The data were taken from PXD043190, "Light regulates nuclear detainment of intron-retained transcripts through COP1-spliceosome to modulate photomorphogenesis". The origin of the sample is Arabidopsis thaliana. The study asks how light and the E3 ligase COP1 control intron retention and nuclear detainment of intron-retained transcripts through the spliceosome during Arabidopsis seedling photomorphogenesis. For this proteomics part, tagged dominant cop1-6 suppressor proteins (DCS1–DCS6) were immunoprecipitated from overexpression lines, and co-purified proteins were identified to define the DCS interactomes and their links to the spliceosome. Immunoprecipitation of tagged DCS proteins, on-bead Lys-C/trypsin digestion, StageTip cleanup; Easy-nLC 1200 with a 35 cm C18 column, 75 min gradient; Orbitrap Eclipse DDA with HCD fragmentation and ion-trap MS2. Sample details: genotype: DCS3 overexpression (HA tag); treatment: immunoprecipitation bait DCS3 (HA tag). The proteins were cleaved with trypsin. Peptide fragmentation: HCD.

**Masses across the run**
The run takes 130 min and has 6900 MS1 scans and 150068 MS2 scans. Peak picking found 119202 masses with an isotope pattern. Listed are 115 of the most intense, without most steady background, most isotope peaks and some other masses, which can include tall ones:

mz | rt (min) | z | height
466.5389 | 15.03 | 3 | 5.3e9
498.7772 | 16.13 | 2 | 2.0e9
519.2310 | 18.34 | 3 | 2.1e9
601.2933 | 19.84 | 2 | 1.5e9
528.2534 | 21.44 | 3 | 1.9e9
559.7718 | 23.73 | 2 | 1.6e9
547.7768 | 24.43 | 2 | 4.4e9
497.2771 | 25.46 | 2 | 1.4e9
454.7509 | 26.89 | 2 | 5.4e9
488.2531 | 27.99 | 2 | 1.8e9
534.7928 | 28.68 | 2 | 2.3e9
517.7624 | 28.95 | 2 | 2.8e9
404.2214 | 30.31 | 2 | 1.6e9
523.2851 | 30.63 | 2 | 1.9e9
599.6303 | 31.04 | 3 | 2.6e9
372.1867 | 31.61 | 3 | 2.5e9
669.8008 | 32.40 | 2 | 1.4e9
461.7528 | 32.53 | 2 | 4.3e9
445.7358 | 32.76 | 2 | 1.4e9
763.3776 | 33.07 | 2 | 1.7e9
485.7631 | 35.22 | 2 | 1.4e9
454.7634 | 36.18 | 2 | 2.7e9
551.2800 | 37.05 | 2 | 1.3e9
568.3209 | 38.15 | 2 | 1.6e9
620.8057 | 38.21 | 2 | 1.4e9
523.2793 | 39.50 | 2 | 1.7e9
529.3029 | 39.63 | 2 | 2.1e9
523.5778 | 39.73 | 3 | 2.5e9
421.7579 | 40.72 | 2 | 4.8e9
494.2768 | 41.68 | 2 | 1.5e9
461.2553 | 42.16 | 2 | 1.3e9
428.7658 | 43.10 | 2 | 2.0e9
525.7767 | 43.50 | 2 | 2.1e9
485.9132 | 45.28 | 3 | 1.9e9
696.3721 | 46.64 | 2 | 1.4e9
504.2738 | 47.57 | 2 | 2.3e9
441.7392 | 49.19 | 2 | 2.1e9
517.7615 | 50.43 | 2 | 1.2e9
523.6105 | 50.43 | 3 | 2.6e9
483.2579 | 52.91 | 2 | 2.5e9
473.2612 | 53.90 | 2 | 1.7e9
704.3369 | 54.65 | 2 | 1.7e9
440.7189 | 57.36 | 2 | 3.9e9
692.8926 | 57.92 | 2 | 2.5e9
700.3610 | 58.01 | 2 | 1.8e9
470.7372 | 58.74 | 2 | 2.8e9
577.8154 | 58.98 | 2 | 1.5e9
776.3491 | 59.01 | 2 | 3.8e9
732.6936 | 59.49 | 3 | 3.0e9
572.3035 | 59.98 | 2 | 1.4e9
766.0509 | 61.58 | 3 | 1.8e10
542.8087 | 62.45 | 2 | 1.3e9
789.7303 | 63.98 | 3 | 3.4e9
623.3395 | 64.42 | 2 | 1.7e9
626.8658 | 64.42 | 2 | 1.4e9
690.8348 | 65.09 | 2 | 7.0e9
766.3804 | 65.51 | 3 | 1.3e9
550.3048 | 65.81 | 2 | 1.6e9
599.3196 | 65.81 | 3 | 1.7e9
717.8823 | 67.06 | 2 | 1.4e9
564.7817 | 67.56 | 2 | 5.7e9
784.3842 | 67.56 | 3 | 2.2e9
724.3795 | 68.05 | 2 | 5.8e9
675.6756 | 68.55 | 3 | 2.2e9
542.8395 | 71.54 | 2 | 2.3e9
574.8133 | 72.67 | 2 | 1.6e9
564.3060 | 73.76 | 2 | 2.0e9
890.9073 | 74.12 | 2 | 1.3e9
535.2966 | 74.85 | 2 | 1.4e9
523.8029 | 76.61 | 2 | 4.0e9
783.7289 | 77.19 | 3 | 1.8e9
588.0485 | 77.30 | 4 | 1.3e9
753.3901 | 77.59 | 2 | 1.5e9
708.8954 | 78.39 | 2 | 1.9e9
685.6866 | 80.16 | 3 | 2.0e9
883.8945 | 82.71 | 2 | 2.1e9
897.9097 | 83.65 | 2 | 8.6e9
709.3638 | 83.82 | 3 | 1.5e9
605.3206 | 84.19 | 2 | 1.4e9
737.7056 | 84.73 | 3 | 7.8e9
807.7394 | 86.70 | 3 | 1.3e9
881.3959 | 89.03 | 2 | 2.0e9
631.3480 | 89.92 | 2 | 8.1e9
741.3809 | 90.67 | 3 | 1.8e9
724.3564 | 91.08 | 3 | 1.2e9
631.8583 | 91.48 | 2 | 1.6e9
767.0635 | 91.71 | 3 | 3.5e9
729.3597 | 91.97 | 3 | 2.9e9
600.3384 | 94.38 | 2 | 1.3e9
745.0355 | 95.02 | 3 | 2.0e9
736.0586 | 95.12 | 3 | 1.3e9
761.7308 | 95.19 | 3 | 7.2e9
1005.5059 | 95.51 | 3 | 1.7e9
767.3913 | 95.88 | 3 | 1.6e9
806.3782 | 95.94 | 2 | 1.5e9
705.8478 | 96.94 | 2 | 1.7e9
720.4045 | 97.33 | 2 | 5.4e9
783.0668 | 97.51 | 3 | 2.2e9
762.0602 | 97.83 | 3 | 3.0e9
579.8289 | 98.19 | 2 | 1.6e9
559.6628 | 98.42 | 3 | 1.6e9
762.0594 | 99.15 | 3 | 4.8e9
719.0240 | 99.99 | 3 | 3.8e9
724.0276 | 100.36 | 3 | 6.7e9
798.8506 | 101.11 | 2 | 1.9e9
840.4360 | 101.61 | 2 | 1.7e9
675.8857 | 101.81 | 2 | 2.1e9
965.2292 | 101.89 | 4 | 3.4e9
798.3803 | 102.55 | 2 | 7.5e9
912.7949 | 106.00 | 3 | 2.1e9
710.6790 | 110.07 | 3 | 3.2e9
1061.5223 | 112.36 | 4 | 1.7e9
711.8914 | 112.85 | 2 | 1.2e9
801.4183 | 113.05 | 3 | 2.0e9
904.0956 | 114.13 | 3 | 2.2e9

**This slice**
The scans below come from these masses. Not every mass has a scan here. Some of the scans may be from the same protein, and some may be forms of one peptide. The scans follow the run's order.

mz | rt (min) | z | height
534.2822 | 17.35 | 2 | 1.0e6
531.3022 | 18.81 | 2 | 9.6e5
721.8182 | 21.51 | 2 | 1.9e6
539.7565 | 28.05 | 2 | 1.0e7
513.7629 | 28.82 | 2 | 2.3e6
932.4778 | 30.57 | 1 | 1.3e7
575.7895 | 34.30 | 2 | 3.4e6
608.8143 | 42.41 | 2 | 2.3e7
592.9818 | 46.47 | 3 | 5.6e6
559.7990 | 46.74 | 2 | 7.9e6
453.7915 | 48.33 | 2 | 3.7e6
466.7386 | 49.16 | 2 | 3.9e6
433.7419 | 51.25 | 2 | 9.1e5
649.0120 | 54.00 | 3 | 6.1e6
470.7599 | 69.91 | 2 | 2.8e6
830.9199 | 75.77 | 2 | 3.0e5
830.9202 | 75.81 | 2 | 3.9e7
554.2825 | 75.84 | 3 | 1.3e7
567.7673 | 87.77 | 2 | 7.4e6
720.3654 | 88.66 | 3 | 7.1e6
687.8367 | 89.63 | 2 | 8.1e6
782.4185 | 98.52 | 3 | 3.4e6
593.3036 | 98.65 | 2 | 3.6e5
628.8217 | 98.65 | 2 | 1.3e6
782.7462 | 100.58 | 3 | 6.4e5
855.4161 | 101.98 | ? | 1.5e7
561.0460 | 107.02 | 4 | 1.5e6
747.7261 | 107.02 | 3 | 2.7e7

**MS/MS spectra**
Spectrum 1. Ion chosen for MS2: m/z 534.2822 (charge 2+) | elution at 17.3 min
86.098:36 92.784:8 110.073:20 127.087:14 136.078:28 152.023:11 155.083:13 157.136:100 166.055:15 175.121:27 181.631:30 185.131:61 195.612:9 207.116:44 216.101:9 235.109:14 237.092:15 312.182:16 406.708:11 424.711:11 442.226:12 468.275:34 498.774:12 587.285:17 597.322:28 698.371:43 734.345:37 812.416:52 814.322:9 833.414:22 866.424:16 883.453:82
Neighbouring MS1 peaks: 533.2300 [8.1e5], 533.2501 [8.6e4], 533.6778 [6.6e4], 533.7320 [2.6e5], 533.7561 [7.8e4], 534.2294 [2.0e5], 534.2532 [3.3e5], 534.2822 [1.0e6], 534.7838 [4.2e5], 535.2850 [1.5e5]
Fragment ions: 175.12 y1 +R, 312.18 y2 +H, 468.28 y4 +GV, 597.32 y5 +E, 698.37 y6 +T, 812.42 y7 +N, 406.71 y7(2+), 883.45 y8 +A, 442.23 y8(2+), 498.77 y9(2+) +L, 185.13 b2 +AL, 866.42 y8-NH3, 157.14 a2, 216.10 internal NT, 86.10 immonium L/I, 110.07 immonium H
Interpretation: ALANTEGVHR (99%)

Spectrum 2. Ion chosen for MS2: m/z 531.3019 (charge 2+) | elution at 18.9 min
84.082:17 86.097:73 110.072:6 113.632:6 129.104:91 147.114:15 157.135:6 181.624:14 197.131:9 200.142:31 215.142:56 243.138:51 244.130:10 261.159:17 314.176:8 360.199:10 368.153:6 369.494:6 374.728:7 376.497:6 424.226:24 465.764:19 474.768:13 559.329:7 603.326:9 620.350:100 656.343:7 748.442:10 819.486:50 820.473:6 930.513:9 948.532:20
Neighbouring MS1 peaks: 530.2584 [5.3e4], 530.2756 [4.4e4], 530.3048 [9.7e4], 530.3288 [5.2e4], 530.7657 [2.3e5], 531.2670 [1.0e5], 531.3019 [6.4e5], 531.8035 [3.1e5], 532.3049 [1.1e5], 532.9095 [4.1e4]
Fragment ions: 147.11 y1 +K, 261.16 y2 +N, 424.23 y3 +Y, 620.35 y5 +PV, 748.44 y6 +K, 374.73 y6(2+), 819.49 y7 +A, 948.53 y8 +E, 474.77 y8(2+), 243.14 b2 +IE, 314.18 b3 +A, 129.10 y1-H2O, 244.13 y2-NH3, 603.33 y5-NH3, 930.51 y8-H2O, 465.76 y8-H2O(2+), 215.14 a2, 197.13 internal PV, 200.14 internal AK, 360.20 internal PVY, 84.08 immonium K-NH3, 86.10 immonium L/I
Interpretation: IEAKPVYNK (99%)

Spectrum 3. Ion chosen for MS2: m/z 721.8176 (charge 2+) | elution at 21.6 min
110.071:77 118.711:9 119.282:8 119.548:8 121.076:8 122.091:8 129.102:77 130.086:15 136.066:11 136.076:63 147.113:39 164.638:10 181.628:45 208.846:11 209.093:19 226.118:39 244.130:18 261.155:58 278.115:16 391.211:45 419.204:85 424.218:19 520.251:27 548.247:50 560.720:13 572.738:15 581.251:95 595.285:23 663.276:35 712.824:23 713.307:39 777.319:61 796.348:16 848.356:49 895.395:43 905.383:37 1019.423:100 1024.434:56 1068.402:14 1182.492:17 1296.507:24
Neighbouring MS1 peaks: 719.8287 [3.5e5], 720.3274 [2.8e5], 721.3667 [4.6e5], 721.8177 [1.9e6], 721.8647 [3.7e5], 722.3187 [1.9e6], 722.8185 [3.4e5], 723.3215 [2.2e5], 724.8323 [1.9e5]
Fragment ions: 147.11 y1 +K, 261.16 y2 +N, 424.22 y3 +Y, 595.29 y5 +GN, 895.40 y8 +DNA, 1024.43 y9 +E, 581.25 y10(2+) +H, 419.20 b4, 548.25 b5 +E, 663.28 b6 +D, 777.32 b7 +N, 848.36 b8 +A, 905.38 b9 +G, 1019.42 b10 +N, 1182.49 b11 +Y, 129.10 y1-H2O, 130.09 y1-NH3, 244.13 y2-NH3, 520.25 y4-H2O, 572.74 y10-NH3(2+), 391.21 a4, 712.82 p-H2O(2+), 713.31 p-NH3(2+), 278.12 internal NY, 110.07 immonium H, 136.08 immonium Y
Interpretation: (-17.03)-QAVHEDNAGNYNK (99%)

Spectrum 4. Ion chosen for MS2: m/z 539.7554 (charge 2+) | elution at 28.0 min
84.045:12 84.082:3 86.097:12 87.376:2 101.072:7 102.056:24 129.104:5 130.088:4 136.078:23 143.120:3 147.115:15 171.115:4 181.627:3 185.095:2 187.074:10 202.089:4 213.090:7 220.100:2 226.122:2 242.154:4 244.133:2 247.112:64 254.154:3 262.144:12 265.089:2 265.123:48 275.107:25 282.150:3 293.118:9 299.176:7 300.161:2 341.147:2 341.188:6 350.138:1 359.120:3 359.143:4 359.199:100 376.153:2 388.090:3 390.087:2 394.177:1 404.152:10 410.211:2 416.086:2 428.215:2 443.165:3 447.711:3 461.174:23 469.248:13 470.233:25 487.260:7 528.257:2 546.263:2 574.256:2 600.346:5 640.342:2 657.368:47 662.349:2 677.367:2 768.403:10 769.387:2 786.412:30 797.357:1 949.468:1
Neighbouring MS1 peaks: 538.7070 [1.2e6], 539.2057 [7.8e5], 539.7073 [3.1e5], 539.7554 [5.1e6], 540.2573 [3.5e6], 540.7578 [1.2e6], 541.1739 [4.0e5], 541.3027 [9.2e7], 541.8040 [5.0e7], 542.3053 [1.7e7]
Fragment ions: 147.12 y1 +K, 262.14 y2 +D, 359.20 y3 +P, 487.26 y4 +Q, 244.13 y4(2+), 600.35 y5 +L, 657.37 y6 +G, 786.41 y7 +E, 293.12 b2 +EY, 129.10 y1-H2O, 130.09 y1-NH3, 341.19 y3-H2O, 469.25 y4-H2O, 470.23 y4-NH3, 640.34 y6-NH3, 768.40 y7-H2O, 769.39 y7-NH3, 275.11 b2-H2O, 404.15 b3-H2O, 461.17 b4-H2O, 574.26 b5-H2O, 102.06 a1, 265.12 a2, 143.12 internal GL-CO, 171.12 internal GL, 185.10 internal PD-CO, 187.07 internal EG, 213.09 internal PD, 226.12 internal QP, 242.15 internal LQ, 282.15 internal EGL-H2O, 299.18 internal GLQ, 300.16 internal EGL, 350.14 internal YEG, 84.05 immonium E-H2O, 84.08 immonium K-NH3, 86.10 immonium L/I, 101.07 immonium Q, 136.08 immonium Y
Interpretation: EYEGLQPDK (99%)

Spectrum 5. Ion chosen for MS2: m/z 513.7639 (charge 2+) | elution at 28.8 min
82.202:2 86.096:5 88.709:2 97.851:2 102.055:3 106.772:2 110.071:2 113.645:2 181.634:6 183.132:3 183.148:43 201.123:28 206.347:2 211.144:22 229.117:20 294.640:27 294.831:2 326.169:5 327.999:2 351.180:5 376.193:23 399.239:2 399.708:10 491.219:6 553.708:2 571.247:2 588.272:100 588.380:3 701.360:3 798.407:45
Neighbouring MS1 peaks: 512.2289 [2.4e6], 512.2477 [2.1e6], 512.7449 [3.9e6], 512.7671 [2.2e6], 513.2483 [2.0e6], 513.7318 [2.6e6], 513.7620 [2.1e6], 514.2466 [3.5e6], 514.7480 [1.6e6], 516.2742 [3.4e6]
Fragment ions: 376.19 y4, 491.22 y5 +D, 588.27 y6 +P, 294.64 y6(2+), 701.36 y7 +L, 351.18 y7(2+), 798.41 y8 +P, 399.71 y8(2+), 229.12 b2 +VE, 326.17 b3 +P, 571.25 y6-NH3, 201.12 a2, 183.15 internal PL-CO, 211.14 internal PL, 86.10 immonium L/I, 102.06 immonium E
Interpretation: VEPLPDGSGR (99%)

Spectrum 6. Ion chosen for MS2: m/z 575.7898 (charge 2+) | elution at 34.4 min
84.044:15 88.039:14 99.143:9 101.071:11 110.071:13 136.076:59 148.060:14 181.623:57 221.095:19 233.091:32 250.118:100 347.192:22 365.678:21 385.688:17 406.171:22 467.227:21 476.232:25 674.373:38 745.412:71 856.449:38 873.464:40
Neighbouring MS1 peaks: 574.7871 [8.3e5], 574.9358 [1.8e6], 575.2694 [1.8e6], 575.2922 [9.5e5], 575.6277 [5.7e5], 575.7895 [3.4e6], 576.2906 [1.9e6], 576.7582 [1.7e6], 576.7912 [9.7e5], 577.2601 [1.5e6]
Fragment ions: 347.19 y3 +AEK, 476.23 y4 +E, 674.37 y6 +VV, 745.41 y7 +A, 873.46 y8 +Q, 406.17 b3 +NYQ, 856.45 y8-NH3, 250.12 a2, 84.04 immonium E-H2O, 101.07 immonium Q, 136.08 immonium Y
Interpretation: NYQAVVEAEK (99%)

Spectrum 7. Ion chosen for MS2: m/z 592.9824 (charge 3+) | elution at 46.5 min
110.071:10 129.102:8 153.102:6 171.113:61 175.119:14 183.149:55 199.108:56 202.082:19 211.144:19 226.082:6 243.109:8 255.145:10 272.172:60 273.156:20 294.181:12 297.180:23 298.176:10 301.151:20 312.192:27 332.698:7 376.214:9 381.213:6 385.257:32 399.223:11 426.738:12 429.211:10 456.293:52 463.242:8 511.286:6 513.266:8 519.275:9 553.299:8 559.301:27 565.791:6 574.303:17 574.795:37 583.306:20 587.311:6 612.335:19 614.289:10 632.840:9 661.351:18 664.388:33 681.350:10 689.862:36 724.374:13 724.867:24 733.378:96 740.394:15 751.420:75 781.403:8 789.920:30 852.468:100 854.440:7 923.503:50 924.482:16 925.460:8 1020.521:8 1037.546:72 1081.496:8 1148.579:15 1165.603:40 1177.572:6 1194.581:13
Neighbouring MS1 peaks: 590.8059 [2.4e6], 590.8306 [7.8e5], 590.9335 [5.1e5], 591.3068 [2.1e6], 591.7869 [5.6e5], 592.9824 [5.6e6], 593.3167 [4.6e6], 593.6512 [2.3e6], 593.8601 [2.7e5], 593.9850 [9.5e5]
Fragment ions: 175.12 y1 +R, 272.17 y2 +P, 385.26 y3 +L, 456.29 y4 +A, 297.18 y5(2+) +H, 664.39 y6 +A, 332.70 y6(2+), 751.42 y7 +S, 376.21 y7(2+), 852.47 y8 +T, 426.74 y8(2+), 923.50 y9 +A, 1037.55 y10 +N, 519.28 y10(2+), 1165.60 y11 +Q, 583.31 y11(2+), 632.84 y12(2+) +V, 661.35 y13(2+) +G, 689.86 y14(2+) +G, 733.38 y15(2+) +S, 789.92 y16(2+) +I, 559.30 y17(3+) +P, 199.11 b2 +TP, 312.19 b3 +I, 399.22 b4 +S, 513.27 b6 +GG, 612.34 b7 +V, 740.39 b8 +Q, 854.44 b9 +N, 255.15 y2-NH3, 1020.52 y10-NH3, 1148.58 y11-NH3, 574.30 y11-H2O(2+), 574.80 y11-NH3(2+), 681.35 y14-NH3(2+), 724.37 y15-H2O(2+), 724.87 y15-NH3(2+), 781.40 y16-NH3(2+), 294.18 b3-H2O, 381.21 b4-H2O, 171.11 a2, 587.31 p-NH3(3+), 183.15 internal PI-CO, 202.08 internal SGG, 211.14 internal PI, 243.11 internal QN, 298.18 internal PIS, 301.15 internal SGGV, 511.29 internal PISGGV, 110.07 immonium H
Interpretation: TPISGGVQNATSAHALPR (98%)

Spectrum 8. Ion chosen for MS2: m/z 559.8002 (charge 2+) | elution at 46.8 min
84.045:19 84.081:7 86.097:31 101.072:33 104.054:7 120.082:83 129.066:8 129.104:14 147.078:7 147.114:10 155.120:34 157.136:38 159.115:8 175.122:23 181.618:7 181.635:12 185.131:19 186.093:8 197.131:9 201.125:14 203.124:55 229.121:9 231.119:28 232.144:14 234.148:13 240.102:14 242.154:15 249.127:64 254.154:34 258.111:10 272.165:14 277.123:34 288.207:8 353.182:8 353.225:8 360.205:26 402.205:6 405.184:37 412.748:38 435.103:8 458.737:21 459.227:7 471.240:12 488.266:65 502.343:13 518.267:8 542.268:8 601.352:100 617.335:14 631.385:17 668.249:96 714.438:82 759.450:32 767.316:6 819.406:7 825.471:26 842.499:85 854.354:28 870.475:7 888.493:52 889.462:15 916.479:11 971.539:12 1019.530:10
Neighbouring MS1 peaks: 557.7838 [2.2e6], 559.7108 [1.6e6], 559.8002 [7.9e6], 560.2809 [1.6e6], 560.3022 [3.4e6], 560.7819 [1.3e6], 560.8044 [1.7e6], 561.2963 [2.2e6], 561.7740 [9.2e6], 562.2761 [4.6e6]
Fragment ions: 175.12 y1 +R, 232.14 y2 +G, 360.21 y3 +Q, 488.27 y4 +Q, 601.35 y5 +L, 714.44 y6 +L, 842.50 y7 +Q, 971.54 y8 +E, 277.12 b2 +FE, 405.18 b3 +Q, 518.27 b4 +L, 471.24 y4-NH3, 825.47 y7-NH3, 249.13 a2, 240.10 internal EQ-H2O, 242.15 internal QL, 258.11 internal EQ, 84.05 immonium E-H2O, 86.10 immonium L/I, 101.07 immonium Q, 120.08 immonium F
Interpretation: FEQLLQQGR (99%)

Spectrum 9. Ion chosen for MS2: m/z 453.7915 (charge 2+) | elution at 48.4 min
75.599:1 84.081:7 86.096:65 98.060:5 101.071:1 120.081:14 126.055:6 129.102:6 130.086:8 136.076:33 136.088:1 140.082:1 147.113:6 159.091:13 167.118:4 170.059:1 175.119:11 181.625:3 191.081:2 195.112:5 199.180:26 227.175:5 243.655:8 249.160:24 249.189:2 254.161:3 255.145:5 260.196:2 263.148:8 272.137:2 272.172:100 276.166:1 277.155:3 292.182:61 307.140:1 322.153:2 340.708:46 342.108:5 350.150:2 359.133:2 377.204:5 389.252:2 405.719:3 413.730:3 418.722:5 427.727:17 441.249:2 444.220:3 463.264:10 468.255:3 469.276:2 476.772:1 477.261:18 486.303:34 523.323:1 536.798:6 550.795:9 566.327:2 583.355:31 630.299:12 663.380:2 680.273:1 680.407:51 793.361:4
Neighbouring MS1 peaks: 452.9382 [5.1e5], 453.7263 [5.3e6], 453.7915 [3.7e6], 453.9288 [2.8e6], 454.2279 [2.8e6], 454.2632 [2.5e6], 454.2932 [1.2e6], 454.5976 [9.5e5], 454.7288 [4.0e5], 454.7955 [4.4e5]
Fragment ions: 175.12 y1 +R, 276.17 y2 +T, 389.25 y3 +I, 486.30 y4 +P, 243.66 y4(2+), 583.36 y5 +P, 292.18 y5(2+), 680.41 y6 +P, 340.71 y6(2+), 227.18 b2 +II, 469.28 y4-NH3, 566.33 y5-NH3, 663.38 y6-NH3, 199.18 a2, 167.12 internal PP-CO, 195.11 internal PP, 86.10 immonium L/I
Interpretation: IIPPPITR (99%)

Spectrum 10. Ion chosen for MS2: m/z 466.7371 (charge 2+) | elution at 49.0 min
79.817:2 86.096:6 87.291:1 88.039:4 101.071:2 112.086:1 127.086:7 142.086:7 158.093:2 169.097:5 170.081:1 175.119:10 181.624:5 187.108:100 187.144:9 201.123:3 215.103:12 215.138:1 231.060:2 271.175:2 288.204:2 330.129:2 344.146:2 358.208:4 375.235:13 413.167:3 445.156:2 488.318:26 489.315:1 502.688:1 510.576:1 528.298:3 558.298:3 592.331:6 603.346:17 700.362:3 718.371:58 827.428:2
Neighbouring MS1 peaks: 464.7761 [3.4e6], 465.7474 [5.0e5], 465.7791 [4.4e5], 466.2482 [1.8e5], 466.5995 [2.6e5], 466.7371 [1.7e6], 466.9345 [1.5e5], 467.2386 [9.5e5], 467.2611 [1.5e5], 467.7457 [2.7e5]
Fragment ions: 175.12 y1 +R, 288.20 y2 +L, 375.24 y3 +S, 488.32 y4 +I, 603.35 y5 +D, 718.37 y6 +D, 215.10 b2 +DV, 330.13 b3 +D, 445.16 b4 +D, 158.09 y1-NH3, 271.18 y2-NH3, 358.21 y3-NH3, 700.36 y6-H2O, 88.04 a1, 187.11 a2, 201.12 internal IS, 231.06 internal DD, 344.15 internal DDI, 86.10 immonium L/I, 112.09 immonium R-NH3
Interpretation: DVDDISLR (99%)

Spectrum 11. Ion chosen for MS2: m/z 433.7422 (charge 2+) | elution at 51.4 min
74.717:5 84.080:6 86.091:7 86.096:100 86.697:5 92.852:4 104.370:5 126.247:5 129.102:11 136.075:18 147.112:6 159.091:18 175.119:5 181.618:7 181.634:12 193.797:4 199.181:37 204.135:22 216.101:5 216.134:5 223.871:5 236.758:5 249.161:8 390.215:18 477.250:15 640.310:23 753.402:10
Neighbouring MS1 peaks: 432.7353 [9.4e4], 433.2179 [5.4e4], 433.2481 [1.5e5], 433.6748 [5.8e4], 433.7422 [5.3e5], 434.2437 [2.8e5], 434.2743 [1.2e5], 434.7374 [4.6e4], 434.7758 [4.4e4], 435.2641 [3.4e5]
Fragment ions: 147.11 y1 +K, 204.14 y2 +G, 390.22 y3 +W, 477.25 y4 +S, 640.31 y5 +Y, 753.40 y6 +I, 129.10 y1-H2O, 199.18 a2, 84.08 immonium K-NH3, 86.10 immonium L/I, 136.08 immonium Y, 159.09 immonium W
Interpretation: IIYSWGK (99%)

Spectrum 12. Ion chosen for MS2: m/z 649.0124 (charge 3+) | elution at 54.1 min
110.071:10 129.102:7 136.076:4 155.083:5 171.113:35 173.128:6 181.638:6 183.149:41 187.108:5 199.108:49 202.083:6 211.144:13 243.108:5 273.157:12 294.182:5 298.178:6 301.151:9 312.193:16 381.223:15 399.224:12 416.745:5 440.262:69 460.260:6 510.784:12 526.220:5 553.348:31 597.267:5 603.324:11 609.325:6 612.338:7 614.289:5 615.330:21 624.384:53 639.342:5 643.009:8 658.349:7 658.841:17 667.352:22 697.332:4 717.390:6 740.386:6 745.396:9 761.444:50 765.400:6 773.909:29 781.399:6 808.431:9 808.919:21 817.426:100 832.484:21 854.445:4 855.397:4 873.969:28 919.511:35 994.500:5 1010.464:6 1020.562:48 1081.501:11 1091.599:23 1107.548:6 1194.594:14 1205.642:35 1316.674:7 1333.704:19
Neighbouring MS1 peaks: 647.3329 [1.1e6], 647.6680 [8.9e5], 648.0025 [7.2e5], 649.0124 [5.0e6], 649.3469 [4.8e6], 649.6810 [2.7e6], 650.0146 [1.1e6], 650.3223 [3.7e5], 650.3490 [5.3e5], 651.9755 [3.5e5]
Compared with scan 7, this peptide measures about 168.09 Da heavier. Recurring here: that scan's b2, b3, b4, b7 and b9. Moved by the same mass, divided by the ion's charge: that scan's y2 to 440.26 (y4 here), y3 to 553.35 (y5 here), y4 to 624.38 (y6 here), y5(2+) to 381.22 (y7(2+) here), y6 to 832.48 (y8 here).
Fragment ions: 187.11 y2 +PA, 440.26 y4 +PR, 553.35 y5 +L, 624.38 y6 +A, 761.44 y7 +H, 381.22 y7(2+), 832.48 y8 +A, 416.75 y8(2+), 919.51 y9 +S, 460.26 y9(2+), 1020.56 y10 +T, 510.78 y10(2+), 1091.60 y11 +A, 1205.64 y12 +N, 603.32 y12(2+), 1333.70 y13 +Q, 667.35 y13(2+), 745.40 y15(2+) +GV, 773.91 y16(2+) +G, 817.43 y17(2+) +S, 873.97 y18(2+) +I, 615.33 y19(3+) +P, 199.11 b2 +TP, 312.19 b3 +I, 399.22 b4 +S, 612.34 b7 +GGV, 854.45 b9 +QN, 1316.67 y13-NH3, 658.35 y13-H2O(2+), 658.84 y13-NH3(2+), 765.40 y16-NH3(2+), 808.92 y17-NH3(2+), 294.18 b3-H2O, 171.11 a2, 643.01 p-H2O(3+), 183.15 internal PI-CO, 202.08 internal SGG, 211.14 internal PI, 243.11 internal QN, 298.18 internal PIS, 301.15 internal SGGV, 110.07 immonium H
Interpretation: TPISGGVQNATSAHALPRPA (99%)

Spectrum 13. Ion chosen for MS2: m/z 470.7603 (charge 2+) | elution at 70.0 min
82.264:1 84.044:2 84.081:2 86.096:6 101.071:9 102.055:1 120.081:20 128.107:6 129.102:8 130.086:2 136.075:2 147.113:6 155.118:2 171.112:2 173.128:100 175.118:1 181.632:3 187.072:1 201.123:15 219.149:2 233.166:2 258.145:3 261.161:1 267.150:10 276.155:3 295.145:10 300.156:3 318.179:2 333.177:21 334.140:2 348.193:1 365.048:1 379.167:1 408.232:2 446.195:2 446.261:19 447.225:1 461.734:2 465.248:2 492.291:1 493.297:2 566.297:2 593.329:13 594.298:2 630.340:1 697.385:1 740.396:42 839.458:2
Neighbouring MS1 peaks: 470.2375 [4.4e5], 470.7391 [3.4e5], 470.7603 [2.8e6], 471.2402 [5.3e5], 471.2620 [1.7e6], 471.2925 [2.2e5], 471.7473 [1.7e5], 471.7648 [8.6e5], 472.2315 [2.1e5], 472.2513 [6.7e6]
Fragment ions: 147.11 y1 +K, 276.16 y2 +E, 333.18 y3 +G, 446.26 y4 +L, 593.33 y5 +F, 740.40 y6 +F, 201.12 b2 +TV, 348.19 b3 +F, 129.10 y1-H2O, 130.09 y1-NH3, 258.15 y2-H2O, 173.13 a2, 171.11 internal LG, 187.07 internal GE, 233.17 internal FL-CO, 261.16 internal FL, 267.15 internal FF-CO, 295.15 internal FF, 300.16 internal LGE, 318.18 internal FLG, 447.23 internal FLGE, 465.25 internal FFLG, 84.04 immonium E-H2O, 84.08 immonium K-NH3, 86.10 immonium L/I, 102.06 immonium E, 120.08 immonium F
Interpretation: TVFFLGEK (99%)

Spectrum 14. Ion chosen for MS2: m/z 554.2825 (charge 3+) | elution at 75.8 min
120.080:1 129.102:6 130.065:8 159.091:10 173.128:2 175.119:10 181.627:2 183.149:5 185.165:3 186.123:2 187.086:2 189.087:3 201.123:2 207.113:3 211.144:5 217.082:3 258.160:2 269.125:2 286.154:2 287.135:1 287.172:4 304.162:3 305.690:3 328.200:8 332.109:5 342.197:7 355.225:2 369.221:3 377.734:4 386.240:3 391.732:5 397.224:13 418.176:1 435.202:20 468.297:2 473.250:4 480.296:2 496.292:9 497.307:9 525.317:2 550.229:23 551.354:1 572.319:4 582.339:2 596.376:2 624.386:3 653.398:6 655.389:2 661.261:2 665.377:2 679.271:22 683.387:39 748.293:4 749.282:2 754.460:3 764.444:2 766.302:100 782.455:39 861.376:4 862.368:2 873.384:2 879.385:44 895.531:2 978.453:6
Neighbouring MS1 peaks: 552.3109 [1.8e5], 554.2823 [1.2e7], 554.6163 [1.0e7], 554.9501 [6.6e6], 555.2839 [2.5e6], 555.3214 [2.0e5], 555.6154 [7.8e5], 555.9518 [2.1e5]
Fragment ions: 175.12 y1 +R, 304.16 y2 +E, 435.20 y3 +M, 550.23 y4 +D, 679.27 y5 +E, 766.30 y6 +S, 879.39 y7 +I, 978.45 y8 +V, 287.17 b3 +TGK, 497.31 b5 +PI, 683.39 b6 +W, 342.20 b6(2+), 782.46 b7 +V, 391.73 b7(2+), 895.53 b8 +I, 286.15 y2-H2O, 287.14 y2-NH3, 418.18 y3-NH3, 661.26 y5-H2O, 748.29 y6-H2O, 749.28 y6-NH3, 861.38 y7-H2O, 862.37 y7-NH3, 665.38 b6-H2O, 764.44 b7-H2O, 655.39 a6, 754.46 a7, 173.13 internal IS-CO, 183.15 internal PI-CO, 186.12 internal GK, 189.09 internal SE-CO, 201.12 internal IS, 211.14 internal PI, 217.08 internal SE, 332.11 internal SED, 397.22 internal PIW, 496.29 internal PIWV, 525.32 internal KPIW, 159.09 immonium W
Interpretation: TGKPIWVISEDMER (99%)

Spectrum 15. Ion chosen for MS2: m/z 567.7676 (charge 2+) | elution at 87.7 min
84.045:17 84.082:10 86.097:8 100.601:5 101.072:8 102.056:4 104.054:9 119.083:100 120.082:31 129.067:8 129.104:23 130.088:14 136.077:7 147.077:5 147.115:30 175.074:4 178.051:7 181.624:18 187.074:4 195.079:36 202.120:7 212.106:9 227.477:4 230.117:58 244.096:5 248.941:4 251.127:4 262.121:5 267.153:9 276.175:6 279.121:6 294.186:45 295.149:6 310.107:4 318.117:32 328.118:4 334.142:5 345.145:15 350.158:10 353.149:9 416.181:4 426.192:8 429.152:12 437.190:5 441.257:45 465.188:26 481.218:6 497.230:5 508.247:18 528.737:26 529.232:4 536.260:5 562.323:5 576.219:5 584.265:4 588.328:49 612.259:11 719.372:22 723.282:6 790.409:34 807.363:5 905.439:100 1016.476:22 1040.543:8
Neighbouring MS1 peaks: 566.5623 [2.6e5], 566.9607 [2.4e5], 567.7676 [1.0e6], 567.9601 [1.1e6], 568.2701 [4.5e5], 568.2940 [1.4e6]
Fragment ions: 147.12 y1 +K, 294.19 y2 +F, 441.26 y3 +F, 588.33 y4 +F, 719.37 y5 +M, 790.41 y6 +A, 905.44 y7 +D, 230.12 b2 +TQ, 345.15 b3 +D, 416.18 b4 +A, 129.10 y1-H2O, 130.09 y1-NH3, 276.18 y2-H2O, 1016.48 y8-NH3, 508.25 y8-H2O(2+), 212.11 b2-H2O, 328.12 b3-NH3, 202.12 a2, 187.07 internal DA, 244.10 internal QD, 251.13 internal MF-CO, 267.15 internal FF-CO, 279.12 internal MF, 295.15 internal FF, 318.12 internal DAM, 350.16 internal AMF, 426.19 internal MFF, 465.19 internal DAMF, 497.23 internal AMFF, 84.05 immonium Q-NH3, 84.08 immonium K-NH3, 101.07 immonium Q, 104.05 immonium M, 120.08 immonium F
Interpretation: TQDAMFFFK (99%)

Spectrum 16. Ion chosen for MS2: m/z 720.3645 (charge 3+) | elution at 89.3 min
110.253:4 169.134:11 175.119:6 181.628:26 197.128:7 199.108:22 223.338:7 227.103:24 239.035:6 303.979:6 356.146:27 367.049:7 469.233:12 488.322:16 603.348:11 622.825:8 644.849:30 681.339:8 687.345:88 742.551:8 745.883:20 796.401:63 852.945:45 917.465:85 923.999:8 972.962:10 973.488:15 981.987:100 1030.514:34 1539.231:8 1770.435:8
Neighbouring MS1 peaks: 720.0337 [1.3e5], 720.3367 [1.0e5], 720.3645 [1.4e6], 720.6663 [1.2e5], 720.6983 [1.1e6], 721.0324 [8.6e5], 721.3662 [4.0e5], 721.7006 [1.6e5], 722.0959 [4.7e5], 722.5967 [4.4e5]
Compared with scan 10, the neutral mass is about 1226.61 Da heavier. Recurring here: that scan's y1, y4 and y5.
Fragment ions: 175.12 y1 +R, 488.32 y4 +ISL, 603.35 y5 +D, 644.85 y11(2+), 745.88 y13(2+) +SD, 796.40 y14(2+) +T, 852.95 y15(2+) +L, 917.47 y16(2+) +E, 981.99 y17(2+) +E, 1030.51 y18(2+) +P, 687.35 y18(3+), 197.13 b2 +VP, 169.13 a2, 199.11 internal PE-CO, 227.10 internal PE, 356.15 internal PEE, 469.23 internal PEEL
Interpretation: VPEELTSDSLRDVDDISLR (99%)

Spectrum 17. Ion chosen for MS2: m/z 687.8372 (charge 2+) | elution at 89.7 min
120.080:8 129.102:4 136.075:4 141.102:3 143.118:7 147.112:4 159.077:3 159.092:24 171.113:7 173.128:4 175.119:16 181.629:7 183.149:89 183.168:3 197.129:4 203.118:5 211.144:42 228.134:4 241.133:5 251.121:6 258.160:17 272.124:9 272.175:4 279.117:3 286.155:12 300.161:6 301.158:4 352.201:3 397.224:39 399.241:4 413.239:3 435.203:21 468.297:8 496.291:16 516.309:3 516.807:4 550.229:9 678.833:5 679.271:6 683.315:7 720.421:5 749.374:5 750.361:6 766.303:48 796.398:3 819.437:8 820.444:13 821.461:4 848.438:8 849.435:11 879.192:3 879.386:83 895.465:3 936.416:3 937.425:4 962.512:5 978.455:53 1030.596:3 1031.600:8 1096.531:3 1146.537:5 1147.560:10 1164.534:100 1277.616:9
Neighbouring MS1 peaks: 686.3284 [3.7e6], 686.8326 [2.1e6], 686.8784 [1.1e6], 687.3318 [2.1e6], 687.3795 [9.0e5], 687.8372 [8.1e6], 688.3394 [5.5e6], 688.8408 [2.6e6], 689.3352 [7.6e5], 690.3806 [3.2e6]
Compared with scan 14, the neutral mass is about 286.17 Da lighter. The peaks in common include that scan's y1, y3, y4, y5, y6, y7 and y8. Moved by the same mass: scan 14's b5 to 211.14 (b2 here), b6 to 397.22 (b3 here), b7 to 496.29 (b4 here).
Fragment ions: 175.12 y1 +R, 435.20 y3 +ME, 550.23 y4 +D, 679.27 y5 +E, 766.30 y6 +S, 879.39 y7 +I, 978.46 y8 +V, 1164.53 y9 +W, 1277.62 y10 +I, 211.14 b2 +PI, 397.22 b3 +W, 496.29 b4 +V, 183.15 a2, 468.30 a4, 678.83 p-H2O(2+), 258.16 internal WV-CO, 286.16 internal WV, 399.24 internal IWV, 159.09 immonium W
Interpretation: PIWVISEDMER (99%)

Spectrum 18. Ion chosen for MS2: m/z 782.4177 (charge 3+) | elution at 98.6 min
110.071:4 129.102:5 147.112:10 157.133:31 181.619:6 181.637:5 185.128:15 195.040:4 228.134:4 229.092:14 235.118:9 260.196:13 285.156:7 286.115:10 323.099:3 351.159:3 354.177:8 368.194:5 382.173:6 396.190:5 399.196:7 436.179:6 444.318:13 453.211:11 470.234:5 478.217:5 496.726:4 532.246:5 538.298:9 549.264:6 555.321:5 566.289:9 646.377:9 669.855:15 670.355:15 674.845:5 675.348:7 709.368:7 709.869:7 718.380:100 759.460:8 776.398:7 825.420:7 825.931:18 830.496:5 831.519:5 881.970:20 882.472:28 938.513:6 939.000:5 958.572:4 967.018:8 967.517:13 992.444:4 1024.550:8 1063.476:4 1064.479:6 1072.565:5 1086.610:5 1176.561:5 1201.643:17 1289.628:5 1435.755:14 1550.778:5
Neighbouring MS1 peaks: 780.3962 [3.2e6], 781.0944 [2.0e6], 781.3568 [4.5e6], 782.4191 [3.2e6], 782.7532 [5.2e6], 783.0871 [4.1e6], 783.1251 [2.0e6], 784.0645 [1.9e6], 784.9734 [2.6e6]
Fragment ions: 147.11 y1 +K, 260.20 y2 +L, 444.32 y4 +AL, 646.38 y6 +SD, 759.46 y7 +I, 830.50 y8 +A, 1086.61 y10 +QQ, 1201.64 y11 +D, 669.86 y12(2+) +H, 1435.76 y13 +P, 718.38 y13(2+), 1550.78 y14 +D, 825.42 y15(2+) +V, 881.97 y16(2+) +L, 938.51 y17(2+) +L, 967.02 y18(2+) +G, 185.13 b2 +AL, 470.23 b5 +NNG, 129.10 y1-H2O, 709.37 y13-H2O(2+), 709.87 y13-NH3(2+), 1072.57 y20-NH3(2+), 396.19 b4-NH3, 453.21 b5-NH3, 566.29 b6-NH3, 157.13 a2, 228.13 internal LN, 229.09 internal NN, 235.12 internal PH, 285.16 internal NGL, 286.12 internal NNG, 399.20 internal LNNG, 110.07 immonium H, 670.36 y12(2+) M+1, 882.47 y16(2+) M+1, 967.52 y18(2+) M+1
Interpretation: ALNNGLLVDPHDQQAISDALLK (99%)

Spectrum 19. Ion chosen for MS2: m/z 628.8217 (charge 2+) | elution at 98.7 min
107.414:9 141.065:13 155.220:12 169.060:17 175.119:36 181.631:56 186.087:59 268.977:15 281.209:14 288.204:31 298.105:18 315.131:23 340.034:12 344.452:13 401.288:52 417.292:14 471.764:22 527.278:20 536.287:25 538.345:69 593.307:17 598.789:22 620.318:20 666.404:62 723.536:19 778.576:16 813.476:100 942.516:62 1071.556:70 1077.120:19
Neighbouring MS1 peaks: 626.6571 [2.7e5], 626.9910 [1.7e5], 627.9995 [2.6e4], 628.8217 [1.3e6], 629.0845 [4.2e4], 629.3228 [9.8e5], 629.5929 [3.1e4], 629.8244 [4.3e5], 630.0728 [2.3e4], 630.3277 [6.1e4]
Fragment ions: 175.12 y1 +R, 288.20 y2 +L, 401.29 y3 +I, 538.35 y4 +H, 666.40 y5 +Q, 813.48 y6 +F, 942.52 y7 +E, 471.76 y7(2+), 1071.56 y8 +E, 536.29 y8(2+), 593.31 y9(2+) +N, 186.09 b2 +AN, 315.13 b3 +E, 527.28 y8-H2O(2+), 169.06 b2-NH3, 298.11 b3-NH3, 620.32 p-NH3(2+)
Interpretation: ANEEFQHILR (99%)

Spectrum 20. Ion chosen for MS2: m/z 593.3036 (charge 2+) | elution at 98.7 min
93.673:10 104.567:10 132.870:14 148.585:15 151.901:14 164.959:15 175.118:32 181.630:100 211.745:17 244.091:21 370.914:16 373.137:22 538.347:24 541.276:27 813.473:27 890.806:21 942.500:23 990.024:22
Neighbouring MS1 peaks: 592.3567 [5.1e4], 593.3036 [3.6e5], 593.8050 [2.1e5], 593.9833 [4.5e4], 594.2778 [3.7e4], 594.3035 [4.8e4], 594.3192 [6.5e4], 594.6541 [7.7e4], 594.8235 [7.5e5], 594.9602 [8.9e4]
Relative to scan 19, this peptide measures about 71.04 Da lighter. The two peak together, so the shorter may have broken off the longer in the ion source. Shared peaks include scan 19's y1, y4, y6 and y7. Shifted by that mass: scan 19's b3 to 244.09 (b2 here).
Fragment ions: 175.12 y1 +R, 538.35 y4 +HIL, 813.47 y6 +FQ, 942.50 y7 +E, 244.09 b2 +NE, 373.14 b3 +E
Interpretation: NEEFQHILR (99%)

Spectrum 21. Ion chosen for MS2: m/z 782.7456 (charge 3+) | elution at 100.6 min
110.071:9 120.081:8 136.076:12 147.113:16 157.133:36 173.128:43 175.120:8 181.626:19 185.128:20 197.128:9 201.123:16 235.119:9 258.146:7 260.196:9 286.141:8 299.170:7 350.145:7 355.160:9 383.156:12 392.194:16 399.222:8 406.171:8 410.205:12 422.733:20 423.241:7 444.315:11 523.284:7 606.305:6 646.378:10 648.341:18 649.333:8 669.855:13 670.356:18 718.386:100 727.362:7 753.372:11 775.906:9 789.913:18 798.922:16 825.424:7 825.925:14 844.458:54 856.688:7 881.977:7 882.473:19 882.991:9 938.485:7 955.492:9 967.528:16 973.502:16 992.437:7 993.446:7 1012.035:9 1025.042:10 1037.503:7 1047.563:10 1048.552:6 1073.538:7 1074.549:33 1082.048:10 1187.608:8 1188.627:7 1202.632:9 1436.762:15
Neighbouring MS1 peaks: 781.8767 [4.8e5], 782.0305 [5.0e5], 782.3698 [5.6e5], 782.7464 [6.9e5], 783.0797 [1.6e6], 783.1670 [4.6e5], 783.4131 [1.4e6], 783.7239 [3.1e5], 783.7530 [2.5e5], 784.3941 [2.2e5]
Relative to scan 18, this peptide measures about 0.98 Da heavier. Shared peaks include that scan's y1, y2, y4, y6, y12(2+), y13(2+), y15(2+) and y16(2+).
Fragment ions: 147.11 y1 +K, 260.20 y2 +L, 444.32 y4 +AL, 646.38 y6 +SD, 669.86 y12(2+), 718.39 y13(2+) +P, 775.91 y14(2+) +D, 825.42 y15(2+) +V, 881.98 y16(2+) +L, 185.13 b2 +AL, 299.17 b3 +N, 157.13 a2, 286.14 internal N(+0.98)GL, 350.15 internal DPH, 399.22 internal N(+0.98)GLL, 110.07 immonium H, 670.36 y12(2+) M+1, 825.93 y15(2+) M+1
Interpretation: ALNN(+0.98)GLLVDPHDQQAISDALLK (70%) or ALNNGLLVDPHDQ(+0.98)QAISDALLK (10%) or ALNNGLLVDPHDQQ(+0.98)AISDALLK (10%)

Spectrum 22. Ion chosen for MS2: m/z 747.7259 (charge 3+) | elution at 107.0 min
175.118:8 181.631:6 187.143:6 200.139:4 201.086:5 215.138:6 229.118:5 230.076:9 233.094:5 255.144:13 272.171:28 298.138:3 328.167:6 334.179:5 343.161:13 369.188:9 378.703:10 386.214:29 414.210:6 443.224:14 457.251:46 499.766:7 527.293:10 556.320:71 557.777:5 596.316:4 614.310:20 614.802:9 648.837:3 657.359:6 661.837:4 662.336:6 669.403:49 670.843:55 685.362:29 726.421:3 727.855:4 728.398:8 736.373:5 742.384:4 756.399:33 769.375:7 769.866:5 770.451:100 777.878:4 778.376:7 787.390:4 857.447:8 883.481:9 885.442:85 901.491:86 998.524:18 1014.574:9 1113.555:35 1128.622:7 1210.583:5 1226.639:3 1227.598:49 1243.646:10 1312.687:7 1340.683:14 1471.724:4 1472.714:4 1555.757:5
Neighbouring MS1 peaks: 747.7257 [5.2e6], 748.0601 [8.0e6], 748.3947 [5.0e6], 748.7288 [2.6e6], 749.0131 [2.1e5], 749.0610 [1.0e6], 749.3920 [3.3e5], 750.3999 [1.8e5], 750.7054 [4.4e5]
Fragment ions: 175.12 y1 +R, 272.17 y2 +P, 386.21 y3 +N, 457.25 y4 +A, 556.32 y5 +V, 669.40 y6 +I, 770.45 y7 +T, 901.49 y8 +M, 1014.57 y9 +L, 1128.62 y10 +N, 1243.65 y11 +D, 414.21 b4, 527.29 b5 +L, 685.36 b7 +SA, 756.40 b8 +A, 378.70 b8(2+), 885.44 b9 +E, 443.22 b9(2+), 998.52 b10 +I, 499.77 b10(2+), 1113.56 b11 +D, 1227.60 b12 +N, 1340.68 b13 +L, 670.84 b13(2+), 1471.72 b14 +M, 255.14 y2-NH3, 369.19 y3-NH3, 883.48 y8-H2O, 596.32 b6-H2O, 334.18 b7-H2O(2+), 661.84 b13-H2O(2+), 662.34 b13-NH3(2+), 727.86 b14-NH3(2+), 777.88 b15-H2O(2+), 778.38 b15-NH3(2+), 857.45 a9, 1312.69 a13, 187.14 internal TI-CO, 201.09 internal AE, 215.14 internal TI, 229.12 internal ID, 230.08 internal DN, 233.09 internal MT, 343.16 internal IDN, 1472.71 b14 M+1
Interpretation: RAGELSAAEIDNLMTIVANPR (99%)

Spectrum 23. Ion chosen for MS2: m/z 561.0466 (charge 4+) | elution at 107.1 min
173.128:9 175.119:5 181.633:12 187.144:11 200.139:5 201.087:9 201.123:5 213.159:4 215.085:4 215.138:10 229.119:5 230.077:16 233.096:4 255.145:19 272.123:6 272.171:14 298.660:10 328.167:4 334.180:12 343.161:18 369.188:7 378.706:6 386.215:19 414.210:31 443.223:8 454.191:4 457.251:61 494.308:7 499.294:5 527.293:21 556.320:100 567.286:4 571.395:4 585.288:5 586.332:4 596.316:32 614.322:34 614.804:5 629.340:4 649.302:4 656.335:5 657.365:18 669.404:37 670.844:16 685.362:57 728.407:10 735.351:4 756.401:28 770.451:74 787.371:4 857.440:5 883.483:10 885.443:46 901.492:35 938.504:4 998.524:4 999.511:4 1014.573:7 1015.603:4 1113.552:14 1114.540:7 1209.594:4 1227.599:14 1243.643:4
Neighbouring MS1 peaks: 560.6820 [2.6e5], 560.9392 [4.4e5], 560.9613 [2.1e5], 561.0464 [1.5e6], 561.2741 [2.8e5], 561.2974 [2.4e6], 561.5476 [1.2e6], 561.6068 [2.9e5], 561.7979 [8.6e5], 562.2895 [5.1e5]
The same neutral mass as scan 22, at another charge and at about the same time. The peaks in common include that scan's y3, y4, y5, y6, y7, y8, y9 and y11.
Fragment ions: 175.12 y1 +R, 272.17 y2 +P, 386.22 y3 +N, 457.25 y4 +A, 556.32 y5 +V, 669.40 y6 +I, 770.45 y7 +T, 901.49 y8 +M, 1014.57 y9 +L, 1243.64 y11 +DN, 414.21 b4, 527.29 b5 +L, 614.32 b6 +S, 685.36 b7 +A, 756.40 b8 +A, 378.71 b8(2+), 885.44 b9 +E, 443.22 b9(2+), 998.52 b10 +I, 1113.55 b11 +D, 1227.60 b12 +N, 670.84 b13(2+) +L, 255.15 y2-NH3, 369.19 y3-NH3, 883.48 y8-H2O, 596.32 b6-H2O, 298.66 b6-H2O(2+), 334.18 b7-H2O(2+), 1209.59 b12-H2O, 586.33 a6, 657.37 a7, 728.41 a8, 173.13 internal LS-CO, 187.14 internal TI-CO, 201.09 internal AE, 201.12 internal LS, 213.16 internal IV, 215.09 internal MT-H2O, 215.14 internal TI, 229.12 internal ID, 230.08 internal DN, 233.10 internal MT, 272.12 internal AAE, 343.16 internal IDN
Interpretation: RAGELSAAEIDNLMTIVANPR (99%)

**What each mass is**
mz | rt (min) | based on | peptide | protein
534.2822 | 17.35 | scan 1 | ALANTEGVHR | SPS4
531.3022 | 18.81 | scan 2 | IEAKPVYNK | DCP5
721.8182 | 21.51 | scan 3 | (-17.03)-QAVHEDNAGNYNK | SKD1
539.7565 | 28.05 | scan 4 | EYEGLQPDK | CREG-like beta-barrel domain-containing protein (A0A178VLY9)
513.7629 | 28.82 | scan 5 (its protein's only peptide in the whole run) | VEPLPDGSGR | WHY3 (rests on one peptide)
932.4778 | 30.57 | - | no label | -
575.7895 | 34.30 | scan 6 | NYQAVVEAEK | IQD28
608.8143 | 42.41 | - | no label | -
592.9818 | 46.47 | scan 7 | TPISGGVQNATSAHALPR | CREG-like beta-barrel domain-containing protein (A0A178VLY9)
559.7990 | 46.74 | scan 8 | FEQLLQQGR | SPS4
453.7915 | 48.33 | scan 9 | IIPPPITR | SKD1
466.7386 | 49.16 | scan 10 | DVDDISLR | SPS4
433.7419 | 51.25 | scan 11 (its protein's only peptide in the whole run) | IIYSWGK | SPP3B (rests on one peptide)
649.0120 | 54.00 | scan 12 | TPISGGVQNATSAHALPRPA | CREG-like beta-barrel domain-containing protein (A0A178VLY9)
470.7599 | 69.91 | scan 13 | TVFFLGEK | SPS4
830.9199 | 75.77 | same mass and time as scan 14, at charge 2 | TGKPIWVISEDMER | clpP1
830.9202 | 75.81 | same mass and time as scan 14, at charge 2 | TGKPIWVISEDMER | clpP1
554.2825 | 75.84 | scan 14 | TGKPIWVISEDMER | clpP1
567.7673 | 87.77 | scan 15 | TQDAMFFFK | SKD1
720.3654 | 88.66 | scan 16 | VPEELTSDSLRDVDDISLR | SPS4
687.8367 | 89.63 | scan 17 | PIWVISEDMER | clpP1
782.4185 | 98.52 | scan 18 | ALNNGLLVDPHDQQAISDALLK | SPS4
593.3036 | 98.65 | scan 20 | NEEFQHILR | RPS18A
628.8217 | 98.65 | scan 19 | ANEEFQHILR | RPS18A
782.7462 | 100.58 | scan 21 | ALNN(+0.98)GLLVDPHDQQAISDALLK (site uncertain) | SPS4
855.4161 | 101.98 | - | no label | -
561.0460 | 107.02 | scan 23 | RAGELSAAEIDNLMTIVANPR | RPS18A
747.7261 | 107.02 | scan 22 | RAGELSAAEIDNLMTIVANPR | RPS18A

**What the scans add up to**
- Scans 1, 8, 10, 13, 16, 18 and 21: 6 peptides of Sucrose-phosphate synthase 4 (SPS4, F4JLK2). These scans cover residues 232-241, 367-375, 636-657, 709-727 and 972-979 of its 1050 residues.
- Scans 3, 9 and 15: 3 peptides of Protein SUPPRESSOR OF K(+) TRANSPORT GROWTH DEFECT 1 (SKD1, Q9ZNT0). These scans cover residues 15-27, 354-362 and 395-402 of its 435 residues.
- Scans 4, 7 and 12: 3 peptides of CREG-like beta-barrel domain-containing protein (AXX17_At3g22590, A0A178VLY9). These scans cover residues 125-144 and 302-310 of its 400 residues.
- Scans 14 and 17: 2 peptides of Chloroplastic ATP-dependent Clp protease proteolytic subunit 1 (clpP1, P56772). These scans cover residues 162-175 of its 196 residues.
- Scans 19, 20, 22 and 23: 3 peptides of Small ribosomal subunit protein uS13z/uS13y/uS13x (RPS18A, P34788). These scans cover residues 5-14 and 55-75 of its 152 residues.